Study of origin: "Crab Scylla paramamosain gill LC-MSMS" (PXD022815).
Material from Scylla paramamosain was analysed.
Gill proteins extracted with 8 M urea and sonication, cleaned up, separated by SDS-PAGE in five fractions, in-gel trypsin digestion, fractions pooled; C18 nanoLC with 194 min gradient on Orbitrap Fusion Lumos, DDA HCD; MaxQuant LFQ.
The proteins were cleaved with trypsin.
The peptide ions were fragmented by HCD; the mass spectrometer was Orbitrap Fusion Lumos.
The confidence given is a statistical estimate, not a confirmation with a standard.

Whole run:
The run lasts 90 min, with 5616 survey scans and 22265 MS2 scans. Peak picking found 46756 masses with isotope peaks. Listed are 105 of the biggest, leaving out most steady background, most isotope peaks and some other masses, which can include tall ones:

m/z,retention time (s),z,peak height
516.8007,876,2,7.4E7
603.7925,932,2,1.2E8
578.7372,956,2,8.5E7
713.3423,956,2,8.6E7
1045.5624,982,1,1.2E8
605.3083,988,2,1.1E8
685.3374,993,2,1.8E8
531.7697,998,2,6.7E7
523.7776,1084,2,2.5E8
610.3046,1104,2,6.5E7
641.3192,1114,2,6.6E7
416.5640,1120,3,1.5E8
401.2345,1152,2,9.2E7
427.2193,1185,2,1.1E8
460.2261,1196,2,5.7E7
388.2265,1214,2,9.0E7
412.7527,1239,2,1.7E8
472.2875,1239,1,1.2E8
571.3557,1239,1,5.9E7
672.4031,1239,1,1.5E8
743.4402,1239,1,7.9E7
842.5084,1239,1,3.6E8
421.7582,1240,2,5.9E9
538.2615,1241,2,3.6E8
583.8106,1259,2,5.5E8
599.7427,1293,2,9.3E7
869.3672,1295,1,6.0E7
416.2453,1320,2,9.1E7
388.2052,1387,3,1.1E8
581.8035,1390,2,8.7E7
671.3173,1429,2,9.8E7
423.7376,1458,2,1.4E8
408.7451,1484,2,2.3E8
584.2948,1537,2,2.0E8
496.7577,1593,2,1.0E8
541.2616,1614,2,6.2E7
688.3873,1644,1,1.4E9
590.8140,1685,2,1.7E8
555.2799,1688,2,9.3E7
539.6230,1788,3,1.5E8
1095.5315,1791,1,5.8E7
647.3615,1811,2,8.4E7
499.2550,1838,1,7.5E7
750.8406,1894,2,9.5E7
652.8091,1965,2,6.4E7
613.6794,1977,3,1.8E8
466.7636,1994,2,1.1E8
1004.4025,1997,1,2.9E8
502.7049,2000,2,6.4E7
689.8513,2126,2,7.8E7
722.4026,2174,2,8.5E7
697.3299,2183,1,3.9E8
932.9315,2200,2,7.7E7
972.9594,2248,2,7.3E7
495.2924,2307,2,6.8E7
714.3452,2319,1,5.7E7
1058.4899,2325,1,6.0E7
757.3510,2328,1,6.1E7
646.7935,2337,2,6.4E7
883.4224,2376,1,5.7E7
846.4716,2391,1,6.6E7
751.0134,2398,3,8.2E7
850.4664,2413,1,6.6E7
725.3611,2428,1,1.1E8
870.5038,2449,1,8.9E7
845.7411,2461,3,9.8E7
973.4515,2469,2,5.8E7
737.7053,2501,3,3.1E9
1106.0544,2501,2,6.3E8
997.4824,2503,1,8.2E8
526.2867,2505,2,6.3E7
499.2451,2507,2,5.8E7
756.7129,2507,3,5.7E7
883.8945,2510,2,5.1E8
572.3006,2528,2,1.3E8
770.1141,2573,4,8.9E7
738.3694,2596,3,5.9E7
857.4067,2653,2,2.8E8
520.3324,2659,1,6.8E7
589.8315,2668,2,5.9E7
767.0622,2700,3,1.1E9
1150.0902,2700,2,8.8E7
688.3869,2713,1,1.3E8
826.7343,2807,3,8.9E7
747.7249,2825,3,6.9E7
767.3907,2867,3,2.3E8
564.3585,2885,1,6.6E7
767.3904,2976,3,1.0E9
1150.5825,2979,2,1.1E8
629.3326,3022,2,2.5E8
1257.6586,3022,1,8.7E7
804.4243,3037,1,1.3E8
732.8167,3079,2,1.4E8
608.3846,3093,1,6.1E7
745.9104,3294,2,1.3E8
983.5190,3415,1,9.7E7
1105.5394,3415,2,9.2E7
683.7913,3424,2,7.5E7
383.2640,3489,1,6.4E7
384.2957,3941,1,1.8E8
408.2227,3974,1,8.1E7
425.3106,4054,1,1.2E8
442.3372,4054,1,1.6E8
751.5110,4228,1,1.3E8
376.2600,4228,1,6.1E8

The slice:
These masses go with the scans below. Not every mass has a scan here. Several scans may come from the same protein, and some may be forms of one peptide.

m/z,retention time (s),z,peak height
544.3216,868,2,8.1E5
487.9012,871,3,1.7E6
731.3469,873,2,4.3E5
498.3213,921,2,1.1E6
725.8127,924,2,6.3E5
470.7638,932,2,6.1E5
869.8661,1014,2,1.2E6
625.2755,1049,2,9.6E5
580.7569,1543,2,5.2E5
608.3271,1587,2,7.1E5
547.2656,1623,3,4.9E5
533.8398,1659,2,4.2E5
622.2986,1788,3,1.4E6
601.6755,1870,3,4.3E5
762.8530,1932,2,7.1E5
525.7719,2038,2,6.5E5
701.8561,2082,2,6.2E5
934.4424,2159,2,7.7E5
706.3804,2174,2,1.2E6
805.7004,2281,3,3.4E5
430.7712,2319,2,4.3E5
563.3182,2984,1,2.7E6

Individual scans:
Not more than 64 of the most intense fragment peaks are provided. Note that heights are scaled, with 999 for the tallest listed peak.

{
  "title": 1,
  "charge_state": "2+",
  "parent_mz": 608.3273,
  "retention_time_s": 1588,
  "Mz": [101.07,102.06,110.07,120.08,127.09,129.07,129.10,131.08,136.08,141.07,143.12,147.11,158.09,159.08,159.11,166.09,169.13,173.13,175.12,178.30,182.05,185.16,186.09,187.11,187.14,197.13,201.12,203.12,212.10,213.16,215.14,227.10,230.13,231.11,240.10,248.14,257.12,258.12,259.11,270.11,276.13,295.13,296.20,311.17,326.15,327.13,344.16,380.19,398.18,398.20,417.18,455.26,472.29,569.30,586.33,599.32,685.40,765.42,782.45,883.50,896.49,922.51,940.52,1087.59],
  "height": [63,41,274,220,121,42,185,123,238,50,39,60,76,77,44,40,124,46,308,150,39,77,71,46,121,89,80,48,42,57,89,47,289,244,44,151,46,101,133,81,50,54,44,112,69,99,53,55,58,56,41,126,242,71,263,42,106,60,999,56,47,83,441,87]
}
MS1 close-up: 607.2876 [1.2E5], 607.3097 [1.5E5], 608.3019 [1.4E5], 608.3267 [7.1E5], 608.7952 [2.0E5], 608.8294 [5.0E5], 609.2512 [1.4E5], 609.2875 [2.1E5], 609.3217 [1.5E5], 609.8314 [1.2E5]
Fragment assignments: y1+ 175.12, y4+ 472.29, y5+ 586.33, y6+ 685.40, y7+ 782.45, y8+ 883.50, y9+ 940.52, y10+ 1087.59, b2+ 276.13, y1-NH3+ 158.09, y4-NH3+ 455.26, y5-NH3+ 569.30, y7-NH3+ 765.42, y9-H2O+ 922.51, b2-H2O+ 258.12, b2-NH3+ 259.11, b4-NH3+ 417.18, a1+ 101.07, a2+ 248.14, precursor-H2O++ 599.32, internal GT-CO 131.08, internal GT-H2O 141.07, internal GT 159.08, internal PV-CO 169.13, internal SI-CO 173.13, internal PV 197.13, internal SI 201.12, internal NP 212.10, internal PVN 311.17, internal VNPS 398.20, imm. F 120.08
First choice: QFGTPVNPSIR (firm)

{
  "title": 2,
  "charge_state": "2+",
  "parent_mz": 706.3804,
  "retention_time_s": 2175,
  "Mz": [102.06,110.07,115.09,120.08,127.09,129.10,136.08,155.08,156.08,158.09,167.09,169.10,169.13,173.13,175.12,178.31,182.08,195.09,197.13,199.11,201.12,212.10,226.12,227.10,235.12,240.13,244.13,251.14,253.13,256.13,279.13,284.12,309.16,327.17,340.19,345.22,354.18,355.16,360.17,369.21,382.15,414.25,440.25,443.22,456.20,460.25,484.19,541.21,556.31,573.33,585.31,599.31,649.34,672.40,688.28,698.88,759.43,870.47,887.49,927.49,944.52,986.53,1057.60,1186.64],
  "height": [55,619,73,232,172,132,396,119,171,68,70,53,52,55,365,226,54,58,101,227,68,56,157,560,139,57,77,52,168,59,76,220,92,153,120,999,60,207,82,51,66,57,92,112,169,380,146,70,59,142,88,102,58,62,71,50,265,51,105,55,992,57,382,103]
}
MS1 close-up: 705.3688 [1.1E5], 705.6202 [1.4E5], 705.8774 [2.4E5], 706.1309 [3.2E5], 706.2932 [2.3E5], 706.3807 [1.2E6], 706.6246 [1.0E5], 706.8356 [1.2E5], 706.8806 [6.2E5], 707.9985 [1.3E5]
Fragment assignments: y1+ 175.12, y3+ 345.22, y4+ 460.25, y5+ 573.33, y6+ 672.40, y7+ 759.43, y8+ 887.49, y9+ 944.52, y10+ 1057.60, y11+ 1186.64, b3+ 226.12, b4+ 355.16, y1-NH3+ 158.09, y4-NH3+ 443.22, y5-NH3+ 556.31, y8-NH3+ 870.47, y9-NH3+ 927.49, y11-NH3++ 585.31, a4+ 327.17, internal GP-CO 127.09, internal GP 155.08, internal PE-CO 199.11, internal PE 227.10, internal GPE 284.12, internal PEI 340.19, imm. E 102.06
First choice: AGPEIGQSVLDGIR (firm)

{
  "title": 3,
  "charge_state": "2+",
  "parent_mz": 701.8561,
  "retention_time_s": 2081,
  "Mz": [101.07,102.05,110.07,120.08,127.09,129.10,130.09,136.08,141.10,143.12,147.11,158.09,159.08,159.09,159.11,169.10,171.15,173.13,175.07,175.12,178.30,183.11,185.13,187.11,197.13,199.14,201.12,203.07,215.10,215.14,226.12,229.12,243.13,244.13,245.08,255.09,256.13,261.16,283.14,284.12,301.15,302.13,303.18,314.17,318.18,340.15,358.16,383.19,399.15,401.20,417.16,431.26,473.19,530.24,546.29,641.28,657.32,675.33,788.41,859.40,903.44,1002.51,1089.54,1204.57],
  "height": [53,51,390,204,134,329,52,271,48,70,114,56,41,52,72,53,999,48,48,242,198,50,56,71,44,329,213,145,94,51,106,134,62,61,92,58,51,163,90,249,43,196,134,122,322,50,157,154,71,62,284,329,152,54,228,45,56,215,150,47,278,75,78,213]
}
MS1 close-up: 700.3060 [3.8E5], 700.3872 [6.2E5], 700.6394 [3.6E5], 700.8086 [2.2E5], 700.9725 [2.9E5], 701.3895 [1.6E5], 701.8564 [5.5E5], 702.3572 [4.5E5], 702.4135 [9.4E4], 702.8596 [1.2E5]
Fragment assignments: y1+ 147.11, y2+ 261.16, y3+ 318.18, y4+ 431.26, y5+ 546.29, y6+ 675.33, y7+ 788.41, y8+ 903.44, y9+ 1002.51, y10+ 1089.54, y11+ 1204.57, b2+ 199.14, b3+ 314.17, b4+ 401.20, y1-H2O+ 129.10, y1-NH3+ 130.09, y2-NH3+ 244.13, y3-NH3+ 301.15, y6-H2O+ 657.32, b4-H2O+ 383.19, a2+ 171.15, internal SV-CO 159.11, internal SV-H2O 169.10, internal DS-CO 175.07, internal SV 187.11, internal DI-CO 201.12, internal DS 203.07, internal VD 215.10, internal IE-CO 215.14, internal DI 229.12, internal IE 243.13, internal ED 245.08, internal VDS-H2O 284.12, internal VDS 302.13, internal DIE-H2O 340.15, internal DIE 358.16, internal DSVD 417.16, internal DIED 473.19, imm. E 102.05
First choice: VVDSVDIEDLGNK (firm)

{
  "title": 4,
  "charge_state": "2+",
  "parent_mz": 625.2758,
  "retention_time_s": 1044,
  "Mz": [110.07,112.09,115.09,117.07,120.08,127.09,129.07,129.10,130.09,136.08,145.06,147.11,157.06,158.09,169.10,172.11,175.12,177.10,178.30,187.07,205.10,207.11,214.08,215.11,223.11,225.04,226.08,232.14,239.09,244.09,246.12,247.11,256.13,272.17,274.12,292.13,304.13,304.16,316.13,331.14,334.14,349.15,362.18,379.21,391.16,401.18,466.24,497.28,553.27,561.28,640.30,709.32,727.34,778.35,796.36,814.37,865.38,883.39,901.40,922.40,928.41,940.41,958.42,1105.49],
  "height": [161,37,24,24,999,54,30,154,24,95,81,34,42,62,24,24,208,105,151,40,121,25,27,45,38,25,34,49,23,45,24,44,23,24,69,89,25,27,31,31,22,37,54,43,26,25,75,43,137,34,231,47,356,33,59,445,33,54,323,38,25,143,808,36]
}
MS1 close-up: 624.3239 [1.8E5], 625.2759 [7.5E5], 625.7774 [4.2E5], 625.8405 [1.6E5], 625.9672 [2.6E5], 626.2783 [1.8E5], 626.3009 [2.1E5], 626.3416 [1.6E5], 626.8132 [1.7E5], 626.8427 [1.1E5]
Fragment assignments: y1+ 175.12, y2+ 232.14, y3+ 379.21, y4+ 466.24, y5+ 553.27, y6+ 640.30, y7+ 727.34, y8+ 814.37, y9+ 901.40, y10+ 958.42, y11+ 1105.49, b2+ 145.06, b3+ 292.13, b4+ 349.15, y1-NH3+ 158.09, y2-NH3+ 215.11, y3-NH3+ 362.18, y7-H2O+ 709.32, y8-H2O+ 796.36, y9-H2O+ 883.39, y10-H2O+ 940.41, b3-H2O+ 274.12, b4-H2O+ 331.14, a2+ 117.07, internal GF-CO 177.10, internal GF 205.10, imm. R-NH3 112.09, imm. F 120.08
First choice: SGFGSSSSSSFGR (firm)

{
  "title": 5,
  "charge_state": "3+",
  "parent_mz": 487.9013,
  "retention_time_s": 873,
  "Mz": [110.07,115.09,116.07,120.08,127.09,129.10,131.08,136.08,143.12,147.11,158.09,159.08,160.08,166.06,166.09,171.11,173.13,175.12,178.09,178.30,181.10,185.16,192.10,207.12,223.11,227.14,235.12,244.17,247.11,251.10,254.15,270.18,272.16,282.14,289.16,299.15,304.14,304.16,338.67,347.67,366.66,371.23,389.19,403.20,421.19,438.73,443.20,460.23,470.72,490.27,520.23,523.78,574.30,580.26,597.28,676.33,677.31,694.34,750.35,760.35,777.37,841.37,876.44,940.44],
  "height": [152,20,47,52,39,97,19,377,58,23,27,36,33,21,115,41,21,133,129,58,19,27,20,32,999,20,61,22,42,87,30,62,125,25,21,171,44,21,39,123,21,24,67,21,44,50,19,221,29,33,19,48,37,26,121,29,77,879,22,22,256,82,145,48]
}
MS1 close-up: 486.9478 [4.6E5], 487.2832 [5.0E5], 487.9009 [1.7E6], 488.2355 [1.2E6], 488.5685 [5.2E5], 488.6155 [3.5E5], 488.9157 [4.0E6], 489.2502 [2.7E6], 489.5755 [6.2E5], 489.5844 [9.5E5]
Fragment assignments: y1+ 175.12, y2+ 289.16, y3+ 403.20, y4+ 460.23, y5+ 597.28, y5++ 299.15, y6+ 694.34, y6++ 347.67, y7+ 841.37, y7++ 421.19, y8+ 940.44, y8++ 470.72, b2+ 251.10, y1-NH3+ 158.09, y4-NH3+ 443.20, y5-NH3+ 580.26, y6-NH3+ 677.31, y7-CH4SO+ 777.37, y7-CH4SO++ 389.19, y8-CH4SO+ 876.44, y8-CH4SO++ 438.73, b7-H2O+ 750.35, a2+ 223.11, internal TG-CO 131.08, internal GI-CO 143.12, internal TG 159.08, internal GI 171.11, internal PH-CO 207.12, internal PH 235.12, internal VM[Oxidation] 247.11, internal TGI-H2O 254.15, internal GIV 270.18, internal TGI 272.16, internal TGIV 371.23, internal PHGNN 520.23, imm. H 110.07, imm. Y 136.08
First choice: SYTGIVM[Oxidation]PHGNNR (firm)

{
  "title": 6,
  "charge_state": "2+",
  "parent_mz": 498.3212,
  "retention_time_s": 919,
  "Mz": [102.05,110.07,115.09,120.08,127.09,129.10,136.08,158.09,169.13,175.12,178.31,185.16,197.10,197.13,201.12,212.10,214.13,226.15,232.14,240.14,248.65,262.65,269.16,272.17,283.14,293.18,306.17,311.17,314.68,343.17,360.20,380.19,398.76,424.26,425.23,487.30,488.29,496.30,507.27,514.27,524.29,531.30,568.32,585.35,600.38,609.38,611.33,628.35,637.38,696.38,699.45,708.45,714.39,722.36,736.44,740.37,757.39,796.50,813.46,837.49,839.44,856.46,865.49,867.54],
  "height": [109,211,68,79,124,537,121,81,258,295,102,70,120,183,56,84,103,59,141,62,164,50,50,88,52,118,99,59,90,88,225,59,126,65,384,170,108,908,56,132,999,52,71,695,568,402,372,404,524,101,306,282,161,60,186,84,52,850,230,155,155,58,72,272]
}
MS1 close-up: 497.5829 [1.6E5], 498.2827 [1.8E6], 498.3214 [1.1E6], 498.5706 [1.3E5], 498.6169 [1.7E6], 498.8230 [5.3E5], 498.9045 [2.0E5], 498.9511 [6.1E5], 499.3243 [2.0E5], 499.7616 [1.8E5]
Fragment assignments: y1+ 175.12, y4+ 487.30, y5+ 600.38, y6+ 699.45, y7+ 796.50, y7++ 398.76, y8+ 867.54, y1-NH3+ 158.09, internal PVIN 424.26
First choice: KAPVINVVR (firm)

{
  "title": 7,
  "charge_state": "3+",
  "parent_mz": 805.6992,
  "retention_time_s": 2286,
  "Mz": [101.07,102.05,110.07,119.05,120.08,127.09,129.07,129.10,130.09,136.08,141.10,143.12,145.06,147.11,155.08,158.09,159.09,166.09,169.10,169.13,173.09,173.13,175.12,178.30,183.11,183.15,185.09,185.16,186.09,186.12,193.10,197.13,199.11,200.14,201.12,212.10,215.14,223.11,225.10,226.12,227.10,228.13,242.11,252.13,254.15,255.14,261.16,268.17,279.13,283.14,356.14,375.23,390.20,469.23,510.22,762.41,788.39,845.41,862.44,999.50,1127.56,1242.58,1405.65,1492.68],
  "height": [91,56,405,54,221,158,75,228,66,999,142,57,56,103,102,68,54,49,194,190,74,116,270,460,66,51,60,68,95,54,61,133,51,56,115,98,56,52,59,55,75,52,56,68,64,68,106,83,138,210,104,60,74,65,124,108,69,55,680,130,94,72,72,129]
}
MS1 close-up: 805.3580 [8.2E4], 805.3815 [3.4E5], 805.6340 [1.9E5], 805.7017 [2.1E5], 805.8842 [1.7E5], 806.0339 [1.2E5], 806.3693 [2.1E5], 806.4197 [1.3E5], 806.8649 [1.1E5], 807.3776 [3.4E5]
Fragment assignments: y1+ 175.12, y3+ 375.23, y7+ 862.44, y8+ 999.50, y9+ 1127.56, y10+ 1242.58, y11+ 1405.65, y12+ 1492.68, b2+ 129.07, y1-NH3+ 158.09, y7-NH3+ 845.41, a2+ 101.07, internal GS 145.06, internal TA-H2O 155.08, internal TA 173.09, internal SI-CO 173.13, internal SI-H2O 183.11, internal SI 201.12, internal PN 212.10, imm. E 102.05, imm. H 110.07, imm. F 120.08, imm. Y 136.08
First choice: AGSN[Deamidated]GYTASISYDQHPNFESLR (good)

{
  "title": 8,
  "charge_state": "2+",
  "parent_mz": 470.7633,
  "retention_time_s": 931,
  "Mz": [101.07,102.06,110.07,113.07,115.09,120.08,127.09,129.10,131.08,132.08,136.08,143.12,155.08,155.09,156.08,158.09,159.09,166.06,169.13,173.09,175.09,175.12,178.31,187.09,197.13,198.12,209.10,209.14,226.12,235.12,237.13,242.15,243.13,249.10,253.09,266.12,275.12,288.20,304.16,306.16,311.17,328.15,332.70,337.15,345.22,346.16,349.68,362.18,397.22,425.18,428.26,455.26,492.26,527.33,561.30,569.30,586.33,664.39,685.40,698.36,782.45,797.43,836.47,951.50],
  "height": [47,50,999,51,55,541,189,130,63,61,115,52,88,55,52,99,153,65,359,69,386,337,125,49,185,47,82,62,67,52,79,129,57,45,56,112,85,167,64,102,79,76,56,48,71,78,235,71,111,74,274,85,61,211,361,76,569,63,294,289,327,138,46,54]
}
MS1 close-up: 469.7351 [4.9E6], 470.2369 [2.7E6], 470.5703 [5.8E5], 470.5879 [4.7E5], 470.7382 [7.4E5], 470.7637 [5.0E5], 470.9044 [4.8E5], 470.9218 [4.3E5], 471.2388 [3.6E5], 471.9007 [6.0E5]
Against scan 1, this peptide measures about 275.13 Da lighter. The peaks in common include scan 1's y1+, y5+, y6+ and y7+.
Fragment assignments: y1+ 175.12, y2+ 288.20, y5+ 586.33, y6+ 685.40, y7+ 782.45, y1-NH3+ 158.09, y4-NH3+ 455.26, y5-NH3+ 569.30, a2+ 131.08, internal PVN 311.17
First choice: GTPVNPSIR (firm)

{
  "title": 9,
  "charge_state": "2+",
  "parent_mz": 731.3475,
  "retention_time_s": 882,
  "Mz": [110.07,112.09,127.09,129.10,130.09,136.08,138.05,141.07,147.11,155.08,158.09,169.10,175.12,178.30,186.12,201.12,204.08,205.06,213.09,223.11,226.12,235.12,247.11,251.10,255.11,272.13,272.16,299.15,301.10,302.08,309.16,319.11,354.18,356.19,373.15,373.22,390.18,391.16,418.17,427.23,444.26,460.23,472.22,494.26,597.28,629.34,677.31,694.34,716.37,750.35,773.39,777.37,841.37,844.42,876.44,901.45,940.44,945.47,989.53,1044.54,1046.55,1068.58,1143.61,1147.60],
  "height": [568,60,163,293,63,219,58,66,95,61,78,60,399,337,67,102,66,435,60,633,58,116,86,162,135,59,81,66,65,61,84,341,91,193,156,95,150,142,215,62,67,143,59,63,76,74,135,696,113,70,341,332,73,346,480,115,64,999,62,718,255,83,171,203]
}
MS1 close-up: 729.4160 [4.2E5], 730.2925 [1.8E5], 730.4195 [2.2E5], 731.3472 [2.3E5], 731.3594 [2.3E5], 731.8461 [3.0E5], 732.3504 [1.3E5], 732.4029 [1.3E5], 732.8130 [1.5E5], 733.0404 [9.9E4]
The same neutral mass as scan 5, at another charge and at about the same time. Shared peaks include that scan's b2+, y1+, y4+, y5+, y6+, y7+ and y8+.
Fragment assignments: y1+ 175.12, y4+ 460.23, y5+ 597.28, y6+ 694.34, y7+ 841.37, y8+ 940.44, b2+ 251.10, y1-NH3+ 158.09, y2-NH3+ 272.13, y6-NH3+ 677.31, y7-CH4SO+ 777.37, y8-CH4SO+ 876.44, y9-CH4SO+ 989.53, y10-CH4SO+ 1046.55, y11-CH4SO+ 1147.60, b4-H2O+ 391.16, b7-H2O+ 750.35, a2+ 223.11, internal TGI 272.16, imm. H 110.07, imm. R-NH3 112.09, imm. Y 136.08
First choice: SYTGIVM[Oxidation]PHGNNR (firm)

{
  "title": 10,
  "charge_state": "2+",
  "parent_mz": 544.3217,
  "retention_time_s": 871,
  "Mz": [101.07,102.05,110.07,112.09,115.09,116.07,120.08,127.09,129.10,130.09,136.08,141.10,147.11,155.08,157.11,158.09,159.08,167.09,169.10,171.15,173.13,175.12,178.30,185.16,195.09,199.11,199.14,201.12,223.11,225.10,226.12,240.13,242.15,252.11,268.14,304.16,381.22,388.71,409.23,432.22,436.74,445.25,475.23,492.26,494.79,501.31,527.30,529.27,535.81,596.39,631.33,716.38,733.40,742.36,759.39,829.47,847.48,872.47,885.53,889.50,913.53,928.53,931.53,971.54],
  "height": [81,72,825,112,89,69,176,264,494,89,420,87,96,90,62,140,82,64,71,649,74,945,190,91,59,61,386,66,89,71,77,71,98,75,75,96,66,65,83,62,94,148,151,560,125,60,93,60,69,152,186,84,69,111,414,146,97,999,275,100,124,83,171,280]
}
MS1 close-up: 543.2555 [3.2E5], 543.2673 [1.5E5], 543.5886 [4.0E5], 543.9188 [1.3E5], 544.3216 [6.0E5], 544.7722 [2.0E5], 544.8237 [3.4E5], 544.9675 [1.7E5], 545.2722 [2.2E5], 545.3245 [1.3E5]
Fragment assignments: y1+ 175.12, y4+ 492.26, y6++ 388.71, y7+ 889.50, y7++ 445.25, y8++ 494.79, b2+ 199.14, b5+ 596.39, b8+ 913.53, y1-H2O+ 157.11, y1-NH3+ 158.09, y4-NH3+ 475.23, y5-NH3+ 631.33, y6-NH3+ 759.39, y7-NH3+ 872.47, y7-NH3++ 436.74, y8-NH3+ 971.54, a2+ 171.15, a8+ 885.53, precursor-NH3++ 535.81, internal PG-CO 127.09, internal PG 155.08, internal LQ 242.15, imm. Q 101.07, imm. R-NH3 112.09, imm. Y 136.08
First choice: VVLQRPGYR (firm)

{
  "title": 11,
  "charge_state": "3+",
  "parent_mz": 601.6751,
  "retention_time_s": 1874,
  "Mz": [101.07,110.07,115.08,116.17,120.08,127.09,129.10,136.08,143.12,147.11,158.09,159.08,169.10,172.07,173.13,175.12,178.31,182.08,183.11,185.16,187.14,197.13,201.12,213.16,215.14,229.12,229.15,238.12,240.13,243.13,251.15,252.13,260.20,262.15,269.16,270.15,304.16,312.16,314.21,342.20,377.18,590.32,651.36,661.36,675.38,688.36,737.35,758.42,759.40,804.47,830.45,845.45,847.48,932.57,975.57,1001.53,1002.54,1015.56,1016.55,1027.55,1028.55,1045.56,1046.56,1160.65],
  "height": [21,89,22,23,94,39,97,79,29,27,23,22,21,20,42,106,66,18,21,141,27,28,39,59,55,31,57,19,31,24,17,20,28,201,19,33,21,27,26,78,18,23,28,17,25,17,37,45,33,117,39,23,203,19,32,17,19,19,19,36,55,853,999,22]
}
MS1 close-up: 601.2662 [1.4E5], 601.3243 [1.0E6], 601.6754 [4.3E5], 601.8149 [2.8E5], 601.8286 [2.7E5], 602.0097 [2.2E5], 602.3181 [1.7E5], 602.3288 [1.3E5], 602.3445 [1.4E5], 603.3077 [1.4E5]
Fragment assignments: y1+ 175.12, y5+ 651.36, y7+ 847.48, y8+ 975.57, y10+ 1160.65, b2+ 213.16, b3+ 342.20, y1-NH3+ 158.09, y7-NH3+ 830.45, a2+ 185.16, a3+ 314.21, imm. Q 101.07, imm. F 120.08
First choice: VLESLTGQKPVFSK[Carbamyl]AR (speculative)

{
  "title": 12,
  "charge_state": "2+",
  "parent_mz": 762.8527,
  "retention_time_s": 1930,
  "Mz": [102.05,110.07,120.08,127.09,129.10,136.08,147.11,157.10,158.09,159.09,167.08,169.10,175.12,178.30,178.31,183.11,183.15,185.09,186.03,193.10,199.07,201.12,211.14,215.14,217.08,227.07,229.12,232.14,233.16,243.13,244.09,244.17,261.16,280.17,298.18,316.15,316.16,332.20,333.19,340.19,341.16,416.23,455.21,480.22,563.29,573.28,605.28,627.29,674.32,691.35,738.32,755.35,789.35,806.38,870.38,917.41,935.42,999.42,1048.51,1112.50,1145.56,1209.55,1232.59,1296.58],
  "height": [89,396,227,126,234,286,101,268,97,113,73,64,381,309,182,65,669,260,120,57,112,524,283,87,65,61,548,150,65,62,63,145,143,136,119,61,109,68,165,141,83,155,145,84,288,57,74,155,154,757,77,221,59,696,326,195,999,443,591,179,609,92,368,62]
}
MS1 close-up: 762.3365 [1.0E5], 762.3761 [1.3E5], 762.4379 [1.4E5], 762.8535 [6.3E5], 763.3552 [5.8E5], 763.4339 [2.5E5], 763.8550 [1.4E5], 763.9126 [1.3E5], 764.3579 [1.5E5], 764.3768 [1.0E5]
Fragment assignments: y1+ 175.12, y2+ 232.14, y3+ 333.19, y4+ 480.22, y5+ 627.29, y6+ 755.35, y7+ 870.38, y8+ 999.42, y9+ 1112.50, y10+ 1209.55, y10++ 605.28, y11+ 1296.58, b2+ 229.12, b3+ 316.15, y1-NH3+ 158.09, y3-NH3+ 316.16, y4-CH4SO+ 416.23, y5-CH4SO+ 563.29, y6-CH4SO+ 691.35, y6-NH3+ 738.32, y7-CH4SO+ 806.38, y8-CH4SO+ 935.42, y9-CH4SO+ 1048.51, y10-CH4SO+ 1145.56, y10-CH4SO++ 573.28, y11-CH4SO+ 1232.59, a2+ 201.12, internal SPL-H2O 280.17, internal SPL 298.18, internal PLE 340.19, internal PLED 455.21, imm. E 102.05, imm. F 120.08
First choice: VESPLEDQFM[Oxidation]TGR (firm)

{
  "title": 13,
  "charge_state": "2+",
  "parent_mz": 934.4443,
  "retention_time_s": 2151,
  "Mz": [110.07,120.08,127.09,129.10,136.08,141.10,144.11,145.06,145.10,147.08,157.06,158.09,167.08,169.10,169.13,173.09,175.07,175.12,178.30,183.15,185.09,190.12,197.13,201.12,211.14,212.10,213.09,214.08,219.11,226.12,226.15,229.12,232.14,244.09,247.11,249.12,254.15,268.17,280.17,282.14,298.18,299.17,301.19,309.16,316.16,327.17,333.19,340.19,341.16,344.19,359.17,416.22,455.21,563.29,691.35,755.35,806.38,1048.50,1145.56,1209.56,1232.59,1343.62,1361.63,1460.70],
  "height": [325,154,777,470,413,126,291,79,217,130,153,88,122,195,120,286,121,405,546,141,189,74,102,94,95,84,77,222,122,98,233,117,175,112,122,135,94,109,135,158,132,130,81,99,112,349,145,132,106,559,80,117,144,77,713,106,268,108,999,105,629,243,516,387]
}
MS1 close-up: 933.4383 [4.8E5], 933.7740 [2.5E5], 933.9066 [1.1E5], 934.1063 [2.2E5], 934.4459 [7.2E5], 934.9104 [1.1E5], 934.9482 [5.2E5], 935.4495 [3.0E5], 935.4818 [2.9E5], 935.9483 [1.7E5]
Fragment assignments: y1+ 175.12, y2+ 232.14, y3+ 333.19, y6+ 755.35, y10+ 1209.56, b2+ 173.09, b3+ 344.19, y1-NH3+ 158.09, y3-NH3+ 316.16, y4-CH4SO+ 416.22, y5-CH4SO+ 563.29, y6-CH4SO+ 691.35, y7-CH4SO+ 806.38, y9-CH4SO+ 1048.50, y10-CH4SO+ 1145.56, y11-CH4SO+ 1232.59, y12-CH4SO+ 1361.63, y13-CH4SO+ 1460.70, b3-NH3+ 327.17, a2+ 145.10, imm. F 120.08
First choice: TAK[Carbamyl]VESPLEDQFM[Oxidation]TGR (tentative)

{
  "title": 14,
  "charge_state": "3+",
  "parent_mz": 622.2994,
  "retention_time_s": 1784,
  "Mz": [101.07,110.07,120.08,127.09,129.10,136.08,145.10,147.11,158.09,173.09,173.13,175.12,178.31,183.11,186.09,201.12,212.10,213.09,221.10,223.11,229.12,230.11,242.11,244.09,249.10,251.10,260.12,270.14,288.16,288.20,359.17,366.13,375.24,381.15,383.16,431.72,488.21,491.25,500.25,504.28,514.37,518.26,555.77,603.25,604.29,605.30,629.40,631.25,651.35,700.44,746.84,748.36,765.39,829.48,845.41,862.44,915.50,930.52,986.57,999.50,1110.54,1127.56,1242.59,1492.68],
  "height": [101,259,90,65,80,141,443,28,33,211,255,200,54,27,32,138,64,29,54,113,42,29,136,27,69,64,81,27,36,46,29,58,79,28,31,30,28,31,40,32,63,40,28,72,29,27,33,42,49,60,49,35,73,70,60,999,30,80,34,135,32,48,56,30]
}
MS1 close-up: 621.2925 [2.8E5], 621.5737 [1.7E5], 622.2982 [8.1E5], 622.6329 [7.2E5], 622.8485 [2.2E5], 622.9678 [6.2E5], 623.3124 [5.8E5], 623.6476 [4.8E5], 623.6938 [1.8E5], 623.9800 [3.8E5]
Against scan 7, this peptide measures about 550.20 Da lighter. Shared peaks include that scan's y1+, y3+, y7+, y8+, y9+, y10+ and y12+.
Fragment assignments: y1+ 175.12, y2+ 288.20, y3+ 375.24, y4+ 504.28, y5+ 651.35, y6+ 765.39, y7+ 862.44, y7++ 431.72, y8+ 999.50, y8++ 500.25, y9+ 1127.56, y10+ 1242.59, y12+ 1492.68, y12++ 746.84, b2+ 173.09, b3+ 260.12, y1-NH3+ 158.09, y6-NH3+ 748.36, y7-NH3+ 845.41, y8-H2O++ 491.25, y9-NH3+ 1110.54, y9-NH3++ 555.77, b3-H2O+ 242.11, a2+ 145.10, internal SI-CO 173.13, internal SI-H2O 183.11, internal SI 201.12, internal PN 212.10, internal SY-CO 223.11, internal DQ 244.09, internal SY 251.10, internal SIS-H2O 270.14, internal SIS 288.16, internal PNF 359.17, internal SYD 366.13, internal DQH 381.15, internal PNFE 488.21, imm. Q 101.07, imm. H 110.07, imm. F 120.08, imm. Y 136.08
First choice: TASISYDQHPNFESLR (firm)

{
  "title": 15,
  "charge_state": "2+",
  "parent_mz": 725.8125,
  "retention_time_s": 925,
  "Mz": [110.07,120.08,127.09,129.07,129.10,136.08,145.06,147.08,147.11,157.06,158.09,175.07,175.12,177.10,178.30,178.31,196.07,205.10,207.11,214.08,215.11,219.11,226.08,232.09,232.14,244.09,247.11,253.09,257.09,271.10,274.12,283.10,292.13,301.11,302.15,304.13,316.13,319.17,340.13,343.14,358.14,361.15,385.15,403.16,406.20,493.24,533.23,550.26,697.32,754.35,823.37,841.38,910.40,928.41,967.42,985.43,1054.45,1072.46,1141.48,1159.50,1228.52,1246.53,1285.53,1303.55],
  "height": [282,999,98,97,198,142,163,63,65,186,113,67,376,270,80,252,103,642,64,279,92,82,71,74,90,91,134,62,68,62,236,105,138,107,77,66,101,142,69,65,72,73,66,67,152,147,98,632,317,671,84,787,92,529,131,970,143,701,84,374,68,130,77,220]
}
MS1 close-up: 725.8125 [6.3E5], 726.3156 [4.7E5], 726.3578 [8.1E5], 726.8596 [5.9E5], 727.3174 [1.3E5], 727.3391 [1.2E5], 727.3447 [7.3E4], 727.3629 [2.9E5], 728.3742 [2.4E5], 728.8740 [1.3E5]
Fragment assignments: y1+ 175.12, y2+ 232.14, y3+ 319.17, y4+ 406.20, y5+ 493.24, y6+ 550.26, y7+ 697.32, y8+ 754.35, y9+ 841.38, y10+ 928.41, y11+ 985.43, y12+ 1072.46, y13+ 1159.50, y14+ 1246.53, y15+ 1303.55, b2+ 205.10, b3+ 292.13, y1-NH3+ 158.09, y2-NH3+ 215.11, y3-NH3+ 302.15, y6-NH3+ 533.23, y9-H2O+ 823.37, y10-H2O+ 910.40, y11-H2O+ 967.42, y12-H2O+ 1054.45, y13-H2O+ 1141.48, y14-H2O+ 1228.52, y15-H2O+ 1285.53, b3-H2O+ 274.12, b4-H2O+ 361.15, a2+ 177.10, internal GS 145.06, internal SS-CO 147.08, internal SS-H2O 157.06, internal SS 175.07, internal GSS-H2O 214.08, internal GSS 232.09, imm. F 120.08
First choice: FGSSSGSSGFGSSSGR (firm)

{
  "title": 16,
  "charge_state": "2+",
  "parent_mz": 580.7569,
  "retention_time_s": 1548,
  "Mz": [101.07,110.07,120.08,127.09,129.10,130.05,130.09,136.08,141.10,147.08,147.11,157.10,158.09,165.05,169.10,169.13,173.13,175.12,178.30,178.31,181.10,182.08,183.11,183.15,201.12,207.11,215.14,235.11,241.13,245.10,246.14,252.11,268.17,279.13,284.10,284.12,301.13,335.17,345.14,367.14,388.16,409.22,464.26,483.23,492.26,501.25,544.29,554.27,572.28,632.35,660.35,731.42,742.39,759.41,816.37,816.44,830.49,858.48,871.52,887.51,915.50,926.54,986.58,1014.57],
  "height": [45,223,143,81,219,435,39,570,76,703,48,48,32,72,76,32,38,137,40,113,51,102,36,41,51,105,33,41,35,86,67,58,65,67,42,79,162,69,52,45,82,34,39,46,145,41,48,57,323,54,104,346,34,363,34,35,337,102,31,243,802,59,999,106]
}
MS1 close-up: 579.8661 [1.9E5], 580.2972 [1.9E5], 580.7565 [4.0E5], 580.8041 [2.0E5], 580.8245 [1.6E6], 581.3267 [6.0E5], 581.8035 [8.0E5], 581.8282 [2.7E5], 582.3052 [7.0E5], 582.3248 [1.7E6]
Fragment assignments: y1+ 182.08, y2+ 345.14, b2+ 301.13, b3+ 388.16, b4+ 501.25, b5+ 572.28, b6++ 335.17, b7+ 816.37, b4-H2O+ 483.23, b5-H2O+ 554.27, a5+ 544.29, imm. H 110.07, imm. Y 136.08
First choice: YHSLAPM[Oxidation]YY (good)

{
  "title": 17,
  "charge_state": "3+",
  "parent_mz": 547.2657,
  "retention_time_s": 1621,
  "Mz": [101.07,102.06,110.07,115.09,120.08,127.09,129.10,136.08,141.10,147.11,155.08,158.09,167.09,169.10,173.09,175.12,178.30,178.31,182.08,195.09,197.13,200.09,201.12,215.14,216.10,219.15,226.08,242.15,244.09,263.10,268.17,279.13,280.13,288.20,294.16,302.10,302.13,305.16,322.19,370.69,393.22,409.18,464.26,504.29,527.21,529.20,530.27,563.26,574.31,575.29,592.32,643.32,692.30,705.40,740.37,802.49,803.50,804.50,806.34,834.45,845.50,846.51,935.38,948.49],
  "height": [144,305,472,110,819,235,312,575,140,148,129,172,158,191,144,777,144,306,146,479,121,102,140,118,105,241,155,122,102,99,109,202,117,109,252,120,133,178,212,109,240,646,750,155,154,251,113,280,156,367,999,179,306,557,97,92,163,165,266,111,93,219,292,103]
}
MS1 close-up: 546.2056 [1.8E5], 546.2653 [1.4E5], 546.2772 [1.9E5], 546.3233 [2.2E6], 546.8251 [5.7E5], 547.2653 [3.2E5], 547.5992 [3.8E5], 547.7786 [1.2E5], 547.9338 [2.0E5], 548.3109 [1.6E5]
Fragment assignments: y1+ 175.12, y2+ 322.19, y3+ 393.22, y4+ 464.26, y5+ 592.32, y6+ 705.40, y7+ 834.45, y8+ 948.49, b2+ 195.09, b3+ 294.16, b4+ 409.18, b6+ 563.26, b7+ 692.30, b8+ 806.34, b9+ 935.38, y1-NH3+ 158.09, y2-NH3+ 305.16, y5-NH3+ 575.29, y9-H2O++ 530.27, a2+ 167.09, internal PG-CO 127.09, internal PG 155.08, internal EN-CO 216.10, internal EN-H2O 226.08, internal LQ 242.15, internal EN 244.09, internal PGENE 527.21, imm. Q 101.07, imm. E 102.06, imm. H 110.07, imm. F 120.08
First choice: GHVDPGENELQAAFR (firm)

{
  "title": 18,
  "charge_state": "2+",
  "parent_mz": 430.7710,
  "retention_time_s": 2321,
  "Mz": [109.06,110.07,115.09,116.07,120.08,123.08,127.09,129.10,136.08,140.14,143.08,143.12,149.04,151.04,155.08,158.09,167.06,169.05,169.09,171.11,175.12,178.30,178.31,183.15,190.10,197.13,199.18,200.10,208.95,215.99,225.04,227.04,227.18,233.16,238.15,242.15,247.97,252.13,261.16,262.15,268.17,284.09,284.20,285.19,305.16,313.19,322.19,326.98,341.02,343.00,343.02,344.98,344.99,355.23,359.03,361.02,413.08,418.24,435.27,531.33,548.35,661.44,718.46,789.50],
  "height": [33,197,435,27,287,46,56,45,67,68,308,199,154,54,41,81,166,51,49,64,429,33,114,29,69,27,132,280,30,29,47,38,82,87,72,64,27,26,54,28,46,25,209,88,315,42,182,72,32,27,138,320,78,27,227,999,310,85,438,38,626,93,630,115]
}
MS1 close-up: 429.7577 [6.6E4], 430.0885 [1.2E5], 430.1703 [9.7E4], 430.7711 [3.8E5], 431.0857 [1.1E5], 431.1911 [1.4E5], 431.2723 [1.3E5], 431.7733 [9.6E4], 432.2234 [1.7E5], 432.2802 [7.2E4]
Fragment assignments: y1+ 175.12, y2+ 322.19, y3+ 435.27, y4+ 548.35, y5+ 661.44, y6+ 718.46, y7+ 789.50, b2+ 143.08, b3+ 200.10, b4+ 313.19, y1-NH3+ 158.09, y2-NH3+ 305.16, y3-NH3+ 418.24, y4-NH3+ 531.33, a2+ 115.09, a4+ 285.19, internal GL-CO 143.12, internal GL 171.11, internal LI-CO 199.18, internal LI 227.18, internal IF-CO 233.16, internal AGL 242.15, internal IF 261.16, internal GLI 284.20, internal AGLI 355.23, imm. F 120.08
First choice: AAGLIIFR (firm)

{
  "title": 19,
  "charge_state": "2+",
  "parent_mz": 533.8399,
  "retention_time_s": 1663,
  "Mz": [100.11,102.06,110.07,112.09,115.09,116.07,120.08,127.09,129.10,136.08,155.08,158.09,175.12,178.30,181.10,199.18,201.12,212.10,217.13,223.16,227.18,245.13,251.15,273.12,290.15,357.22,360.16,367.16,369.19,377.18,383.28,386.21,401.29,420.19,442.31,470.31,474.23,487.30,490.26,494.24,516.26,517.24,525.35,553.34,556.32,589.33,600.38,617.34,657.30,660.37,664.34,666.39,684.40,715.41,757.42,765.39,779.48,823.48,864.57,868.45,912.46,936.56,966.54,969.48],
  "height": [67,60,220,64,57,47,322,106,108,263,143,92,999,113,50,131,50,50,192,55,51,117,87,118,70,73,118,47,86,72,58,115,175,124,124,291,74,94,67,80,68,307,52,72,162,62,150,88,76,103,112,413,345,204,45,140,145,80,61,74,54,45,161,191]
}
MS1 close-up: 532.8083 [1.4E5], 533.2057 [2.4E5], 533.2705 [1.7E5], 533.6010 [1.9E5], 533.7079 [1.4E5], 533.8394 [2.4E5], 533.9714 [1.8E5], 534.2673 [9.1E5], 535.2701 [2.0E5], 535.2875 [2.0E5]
Fragment assignments: y1+ 175.12, y3+ 401.29, y6+ 684.40, b2+ 227.18, b3+ 383.28, b6+ 666.39, b7+ 779.48, y1-NH3+ 158.09, y7-NH3+ 823.48, y8-NH3+ 936.56, a2+ 199.18, imm. R-NH3 112.09
First choice: LLRPADIIR (good)

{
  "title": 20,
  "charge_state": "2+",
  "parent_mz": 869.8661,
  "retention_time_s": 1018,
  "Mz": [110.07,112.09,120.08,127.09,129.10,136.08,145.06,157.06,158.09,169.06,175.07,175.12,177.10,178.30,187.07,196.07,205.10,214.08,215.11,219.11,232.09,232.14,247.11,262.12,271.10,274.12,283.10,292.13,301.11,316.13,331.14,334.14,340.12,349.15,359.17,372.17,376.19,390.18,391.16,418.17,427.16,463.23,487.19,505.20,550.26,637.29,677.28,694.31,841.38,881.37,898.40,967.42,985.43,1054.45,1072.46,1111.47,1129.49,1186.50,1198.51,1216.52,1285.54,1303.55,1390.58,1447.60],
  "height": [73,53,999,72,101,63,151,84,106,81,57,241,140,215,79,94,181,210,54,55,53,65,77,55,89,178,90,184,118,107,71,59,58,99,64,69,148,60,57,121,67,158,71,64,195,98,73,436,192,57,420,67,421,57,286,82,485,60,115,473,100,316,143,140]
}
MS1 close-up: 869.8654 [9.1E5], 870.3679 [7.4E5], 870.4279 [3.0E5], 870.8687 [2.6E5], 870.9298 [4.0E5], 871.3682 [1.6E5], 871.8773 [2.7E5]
Fragment assignments: y1+ 175.12, y2+ 232.14, y4+ 376.19, y5+ 463.23, y6+ 550.26, y7+ 637.29, y8+ 694.31, y9+ 841.38, y10+ 898.40, y11+ 985.43, y12+ 1072.46, y13+ 1129.49, y14+ 1216.52, y15+ 1303.55, y16+ 1390.58, y17+ 1447.60, b2+ 145.06, b3+ 292.13, b4+ 349.15, y1-NH3+ 158.09, y2-NH3+ 215.11, y4-NH3+ 359.17, y8-NH3+ 677.28, y10-NH3+ 881.37, y11-H2O+ 967.42, y12-H2O+ 1054.45, y13-H2O+ 1111.47, y14-H2O+ 1198.51, y15-H2O+ 1285.54, b3-H2O+ 274.12, b4-H2O+ 331.14, b5-H2O+ 418.17, b6-H2O+ 505.20, internal SS-H2O 157.06, internal SS 175.07, internal GF-CO 177.10, internal GF 205.10, internal GSS-H2O 214.08, internal GSS 232.09, internal GFG 262.12, imm. R-NH3 112.09, imm. F 120.08
First choice: SGFGSSSGSSGFGSSSGSGR (firm)

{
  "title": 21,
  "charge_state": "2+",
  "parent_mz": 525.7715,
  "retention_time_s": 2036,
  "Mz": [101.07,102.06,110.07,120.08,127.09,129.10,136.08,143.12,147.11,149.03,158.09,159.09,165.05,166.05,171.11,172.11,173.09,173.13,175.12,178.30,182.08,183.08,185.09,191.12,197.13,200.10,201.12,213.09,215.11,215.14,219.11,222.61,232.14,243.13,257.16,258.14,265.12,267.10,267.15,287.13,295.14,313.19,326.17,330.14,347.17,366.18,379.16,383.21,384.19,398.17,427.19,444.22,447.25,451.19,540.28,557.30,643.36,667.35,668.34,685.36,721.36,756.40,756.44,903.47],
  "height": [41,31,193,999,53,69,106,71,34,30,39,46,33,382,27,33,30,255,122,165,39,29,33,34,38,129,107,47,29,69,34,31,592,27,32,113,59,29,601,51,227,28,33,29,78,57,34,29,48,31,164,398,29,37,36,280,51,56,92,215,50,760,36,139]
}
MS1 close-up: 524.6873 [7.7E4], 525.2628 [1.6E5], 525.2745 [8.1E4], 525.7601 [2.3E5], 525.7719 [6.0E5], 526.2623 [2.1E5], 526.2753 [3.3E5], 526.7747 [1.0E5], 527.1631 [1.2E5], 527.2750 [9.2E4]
Fragment assignments: y1+ 175.12, y2+ 232.14, y3+ 347.17, y4+ 444.22, y4++ 222.61, y5+ 557.30, y6+ 685.36, y7+ 756.40, y8+ 903.47, b2+ 295.14, b3+ 366.18, y1-NH3+ 158.09, y2-NH3+ 215.11, y3-NH3+ 330.14, y4-NH3+ 427.19, y5-NH3+ 540.28, y6-H2O+ 667.35, y6-NH3+ 668.34, a2+ 267.15, internal AQ-CO 172.11, internal PD-CO 185.09, internal FA-CO 191.12, internal AQ 200.10, internal PD 213.09, internal FA 219.11, internal AQL 313.19, internal LPD 326.17, imm. Q 101.07, imm. F 120.08
First choice: FFAQLPDGR (firm)

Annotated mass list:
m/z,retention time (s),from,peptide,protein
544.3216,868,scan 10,VVLQRPGYR,Large ribosomal subunit protein uL5 (A0AAW0TYL4)
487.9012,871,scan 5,SYTGIVM[Oxidation]PHGNNR,Cuticle protein (A0AAW0U131)
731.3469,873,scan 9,SYTGIVM[Oxidation]PHGNNR,Cuticle protein (A0AAW0U131)
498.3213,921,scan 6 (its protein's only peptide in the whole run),KAPVINVVR,Large ribosomal subunit protein uL15 (A0AAW0TIC2) (rests on one peptide)
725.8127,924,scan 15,FGSSSGSSGFGSSSGR,Uncharacterized protein (A0AAW0TCB4)
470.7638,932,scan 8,GTPVNPSIR,Iron-binding zinc finger CDGSH type domain-containing protein (A0AAW0TDK0)
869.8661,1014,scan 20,SGFGSSSGSSGFGSSSGSGR,Uncharacterized protein (A0AAW0TCB4)
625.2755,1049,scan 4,SGFGSSSSSSFGR,Uncharacterized protein (A0AAW0TCB4)
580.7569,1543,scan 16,YHSLAPM[Oxidation]YY,small monomeric GTPase (A0AAW0STW1)
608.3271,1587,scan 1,QFGTPVNPSIR,Iron-binding zinc finger CDGSH type domain-containing protein (A0AAW0TDK0)
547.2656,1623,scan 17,GHVDPGENELQAAFR,Bis(5'-nucleosyl)-tetraphosphatase [asymmetrical] (A0AAW0T0D0)
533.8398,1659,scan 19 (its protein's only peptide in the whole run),LLRPADIIR,Acyl carrier protein (A0AAW0UTH1) (rests on one peptide)
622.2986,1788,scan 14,TASISYDQHPNFESLR,Pro-resilin (A0AAW0UWU3)
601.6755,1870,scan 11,VLESLTGQKPVFSK[Carbamyl]AR (only a guess),"Large ribosomal subunit protein uL5 (A0AAW0TYL4), if the peptide is right"
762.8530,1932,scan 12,VESPLEDQFM[Oxidation]TGR,40S ribosomal protein S8 (A0AAW0U380)
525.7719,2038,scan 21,FFAQLPDGR,Uncharacterized protein (A0AAW0TCB4)
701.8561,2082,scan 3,VVDSVDIEDLGNK,Iron-binding zinc finger CDGSH type domain-containing protein (A0AAW0TDK0)
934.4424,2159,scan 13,TAK[Carbamyl]VESPLEDQFM[Oxidation]TGR (only a guess),"40S ribosomal protein S8 (A0AAW0U380), if the peptide is right"
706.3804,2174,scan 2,AGPEIGQSVLDGIR,Pro-resilin (A0AAW0UWU3)
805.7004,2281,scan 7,AGSN[Deamidated]GYTASISYDQHPNFESLR,Pro-resilin (A0AAW0UWU3)
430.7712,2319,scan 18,AAGLIIFR,Bis(5'-nucleosyl)-tetraphosphatase [asymmetrical] (A0AAW0T0D0)
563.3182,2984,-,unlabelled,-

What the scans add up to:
- Scans 1, 3 and 8: 3 peptides of Iron-binding zinc finger CDGSH type domain-containing protein (O3P69_016508, A0AAW0TDK0). These scans cover residues 36-46 and 52-64 of its 103 residues.
- Scans 2, 7 and 14: 3 peptides of Pro-resilin (O3P69_000298, A0AAW0UWU3). These scans cover residues 87-108 and 116-129 of its 224 residues.
- Scans 4, 15, 20 and 21: 4 peptides of Uncharacterized protein (O3P69_016074, A0AAW0TCB4). These scans cover residues 138-146 and 197-245 of its 393 residues.
- Scans 17 and 18: 2 peptides of Bis(5'-nucleosyl)-tetraphosphatase [asymmetrical] (O3P69_008194, A0AAW0T0D0). These scans cover residues 12-19 and 44-58 of its 148 residues.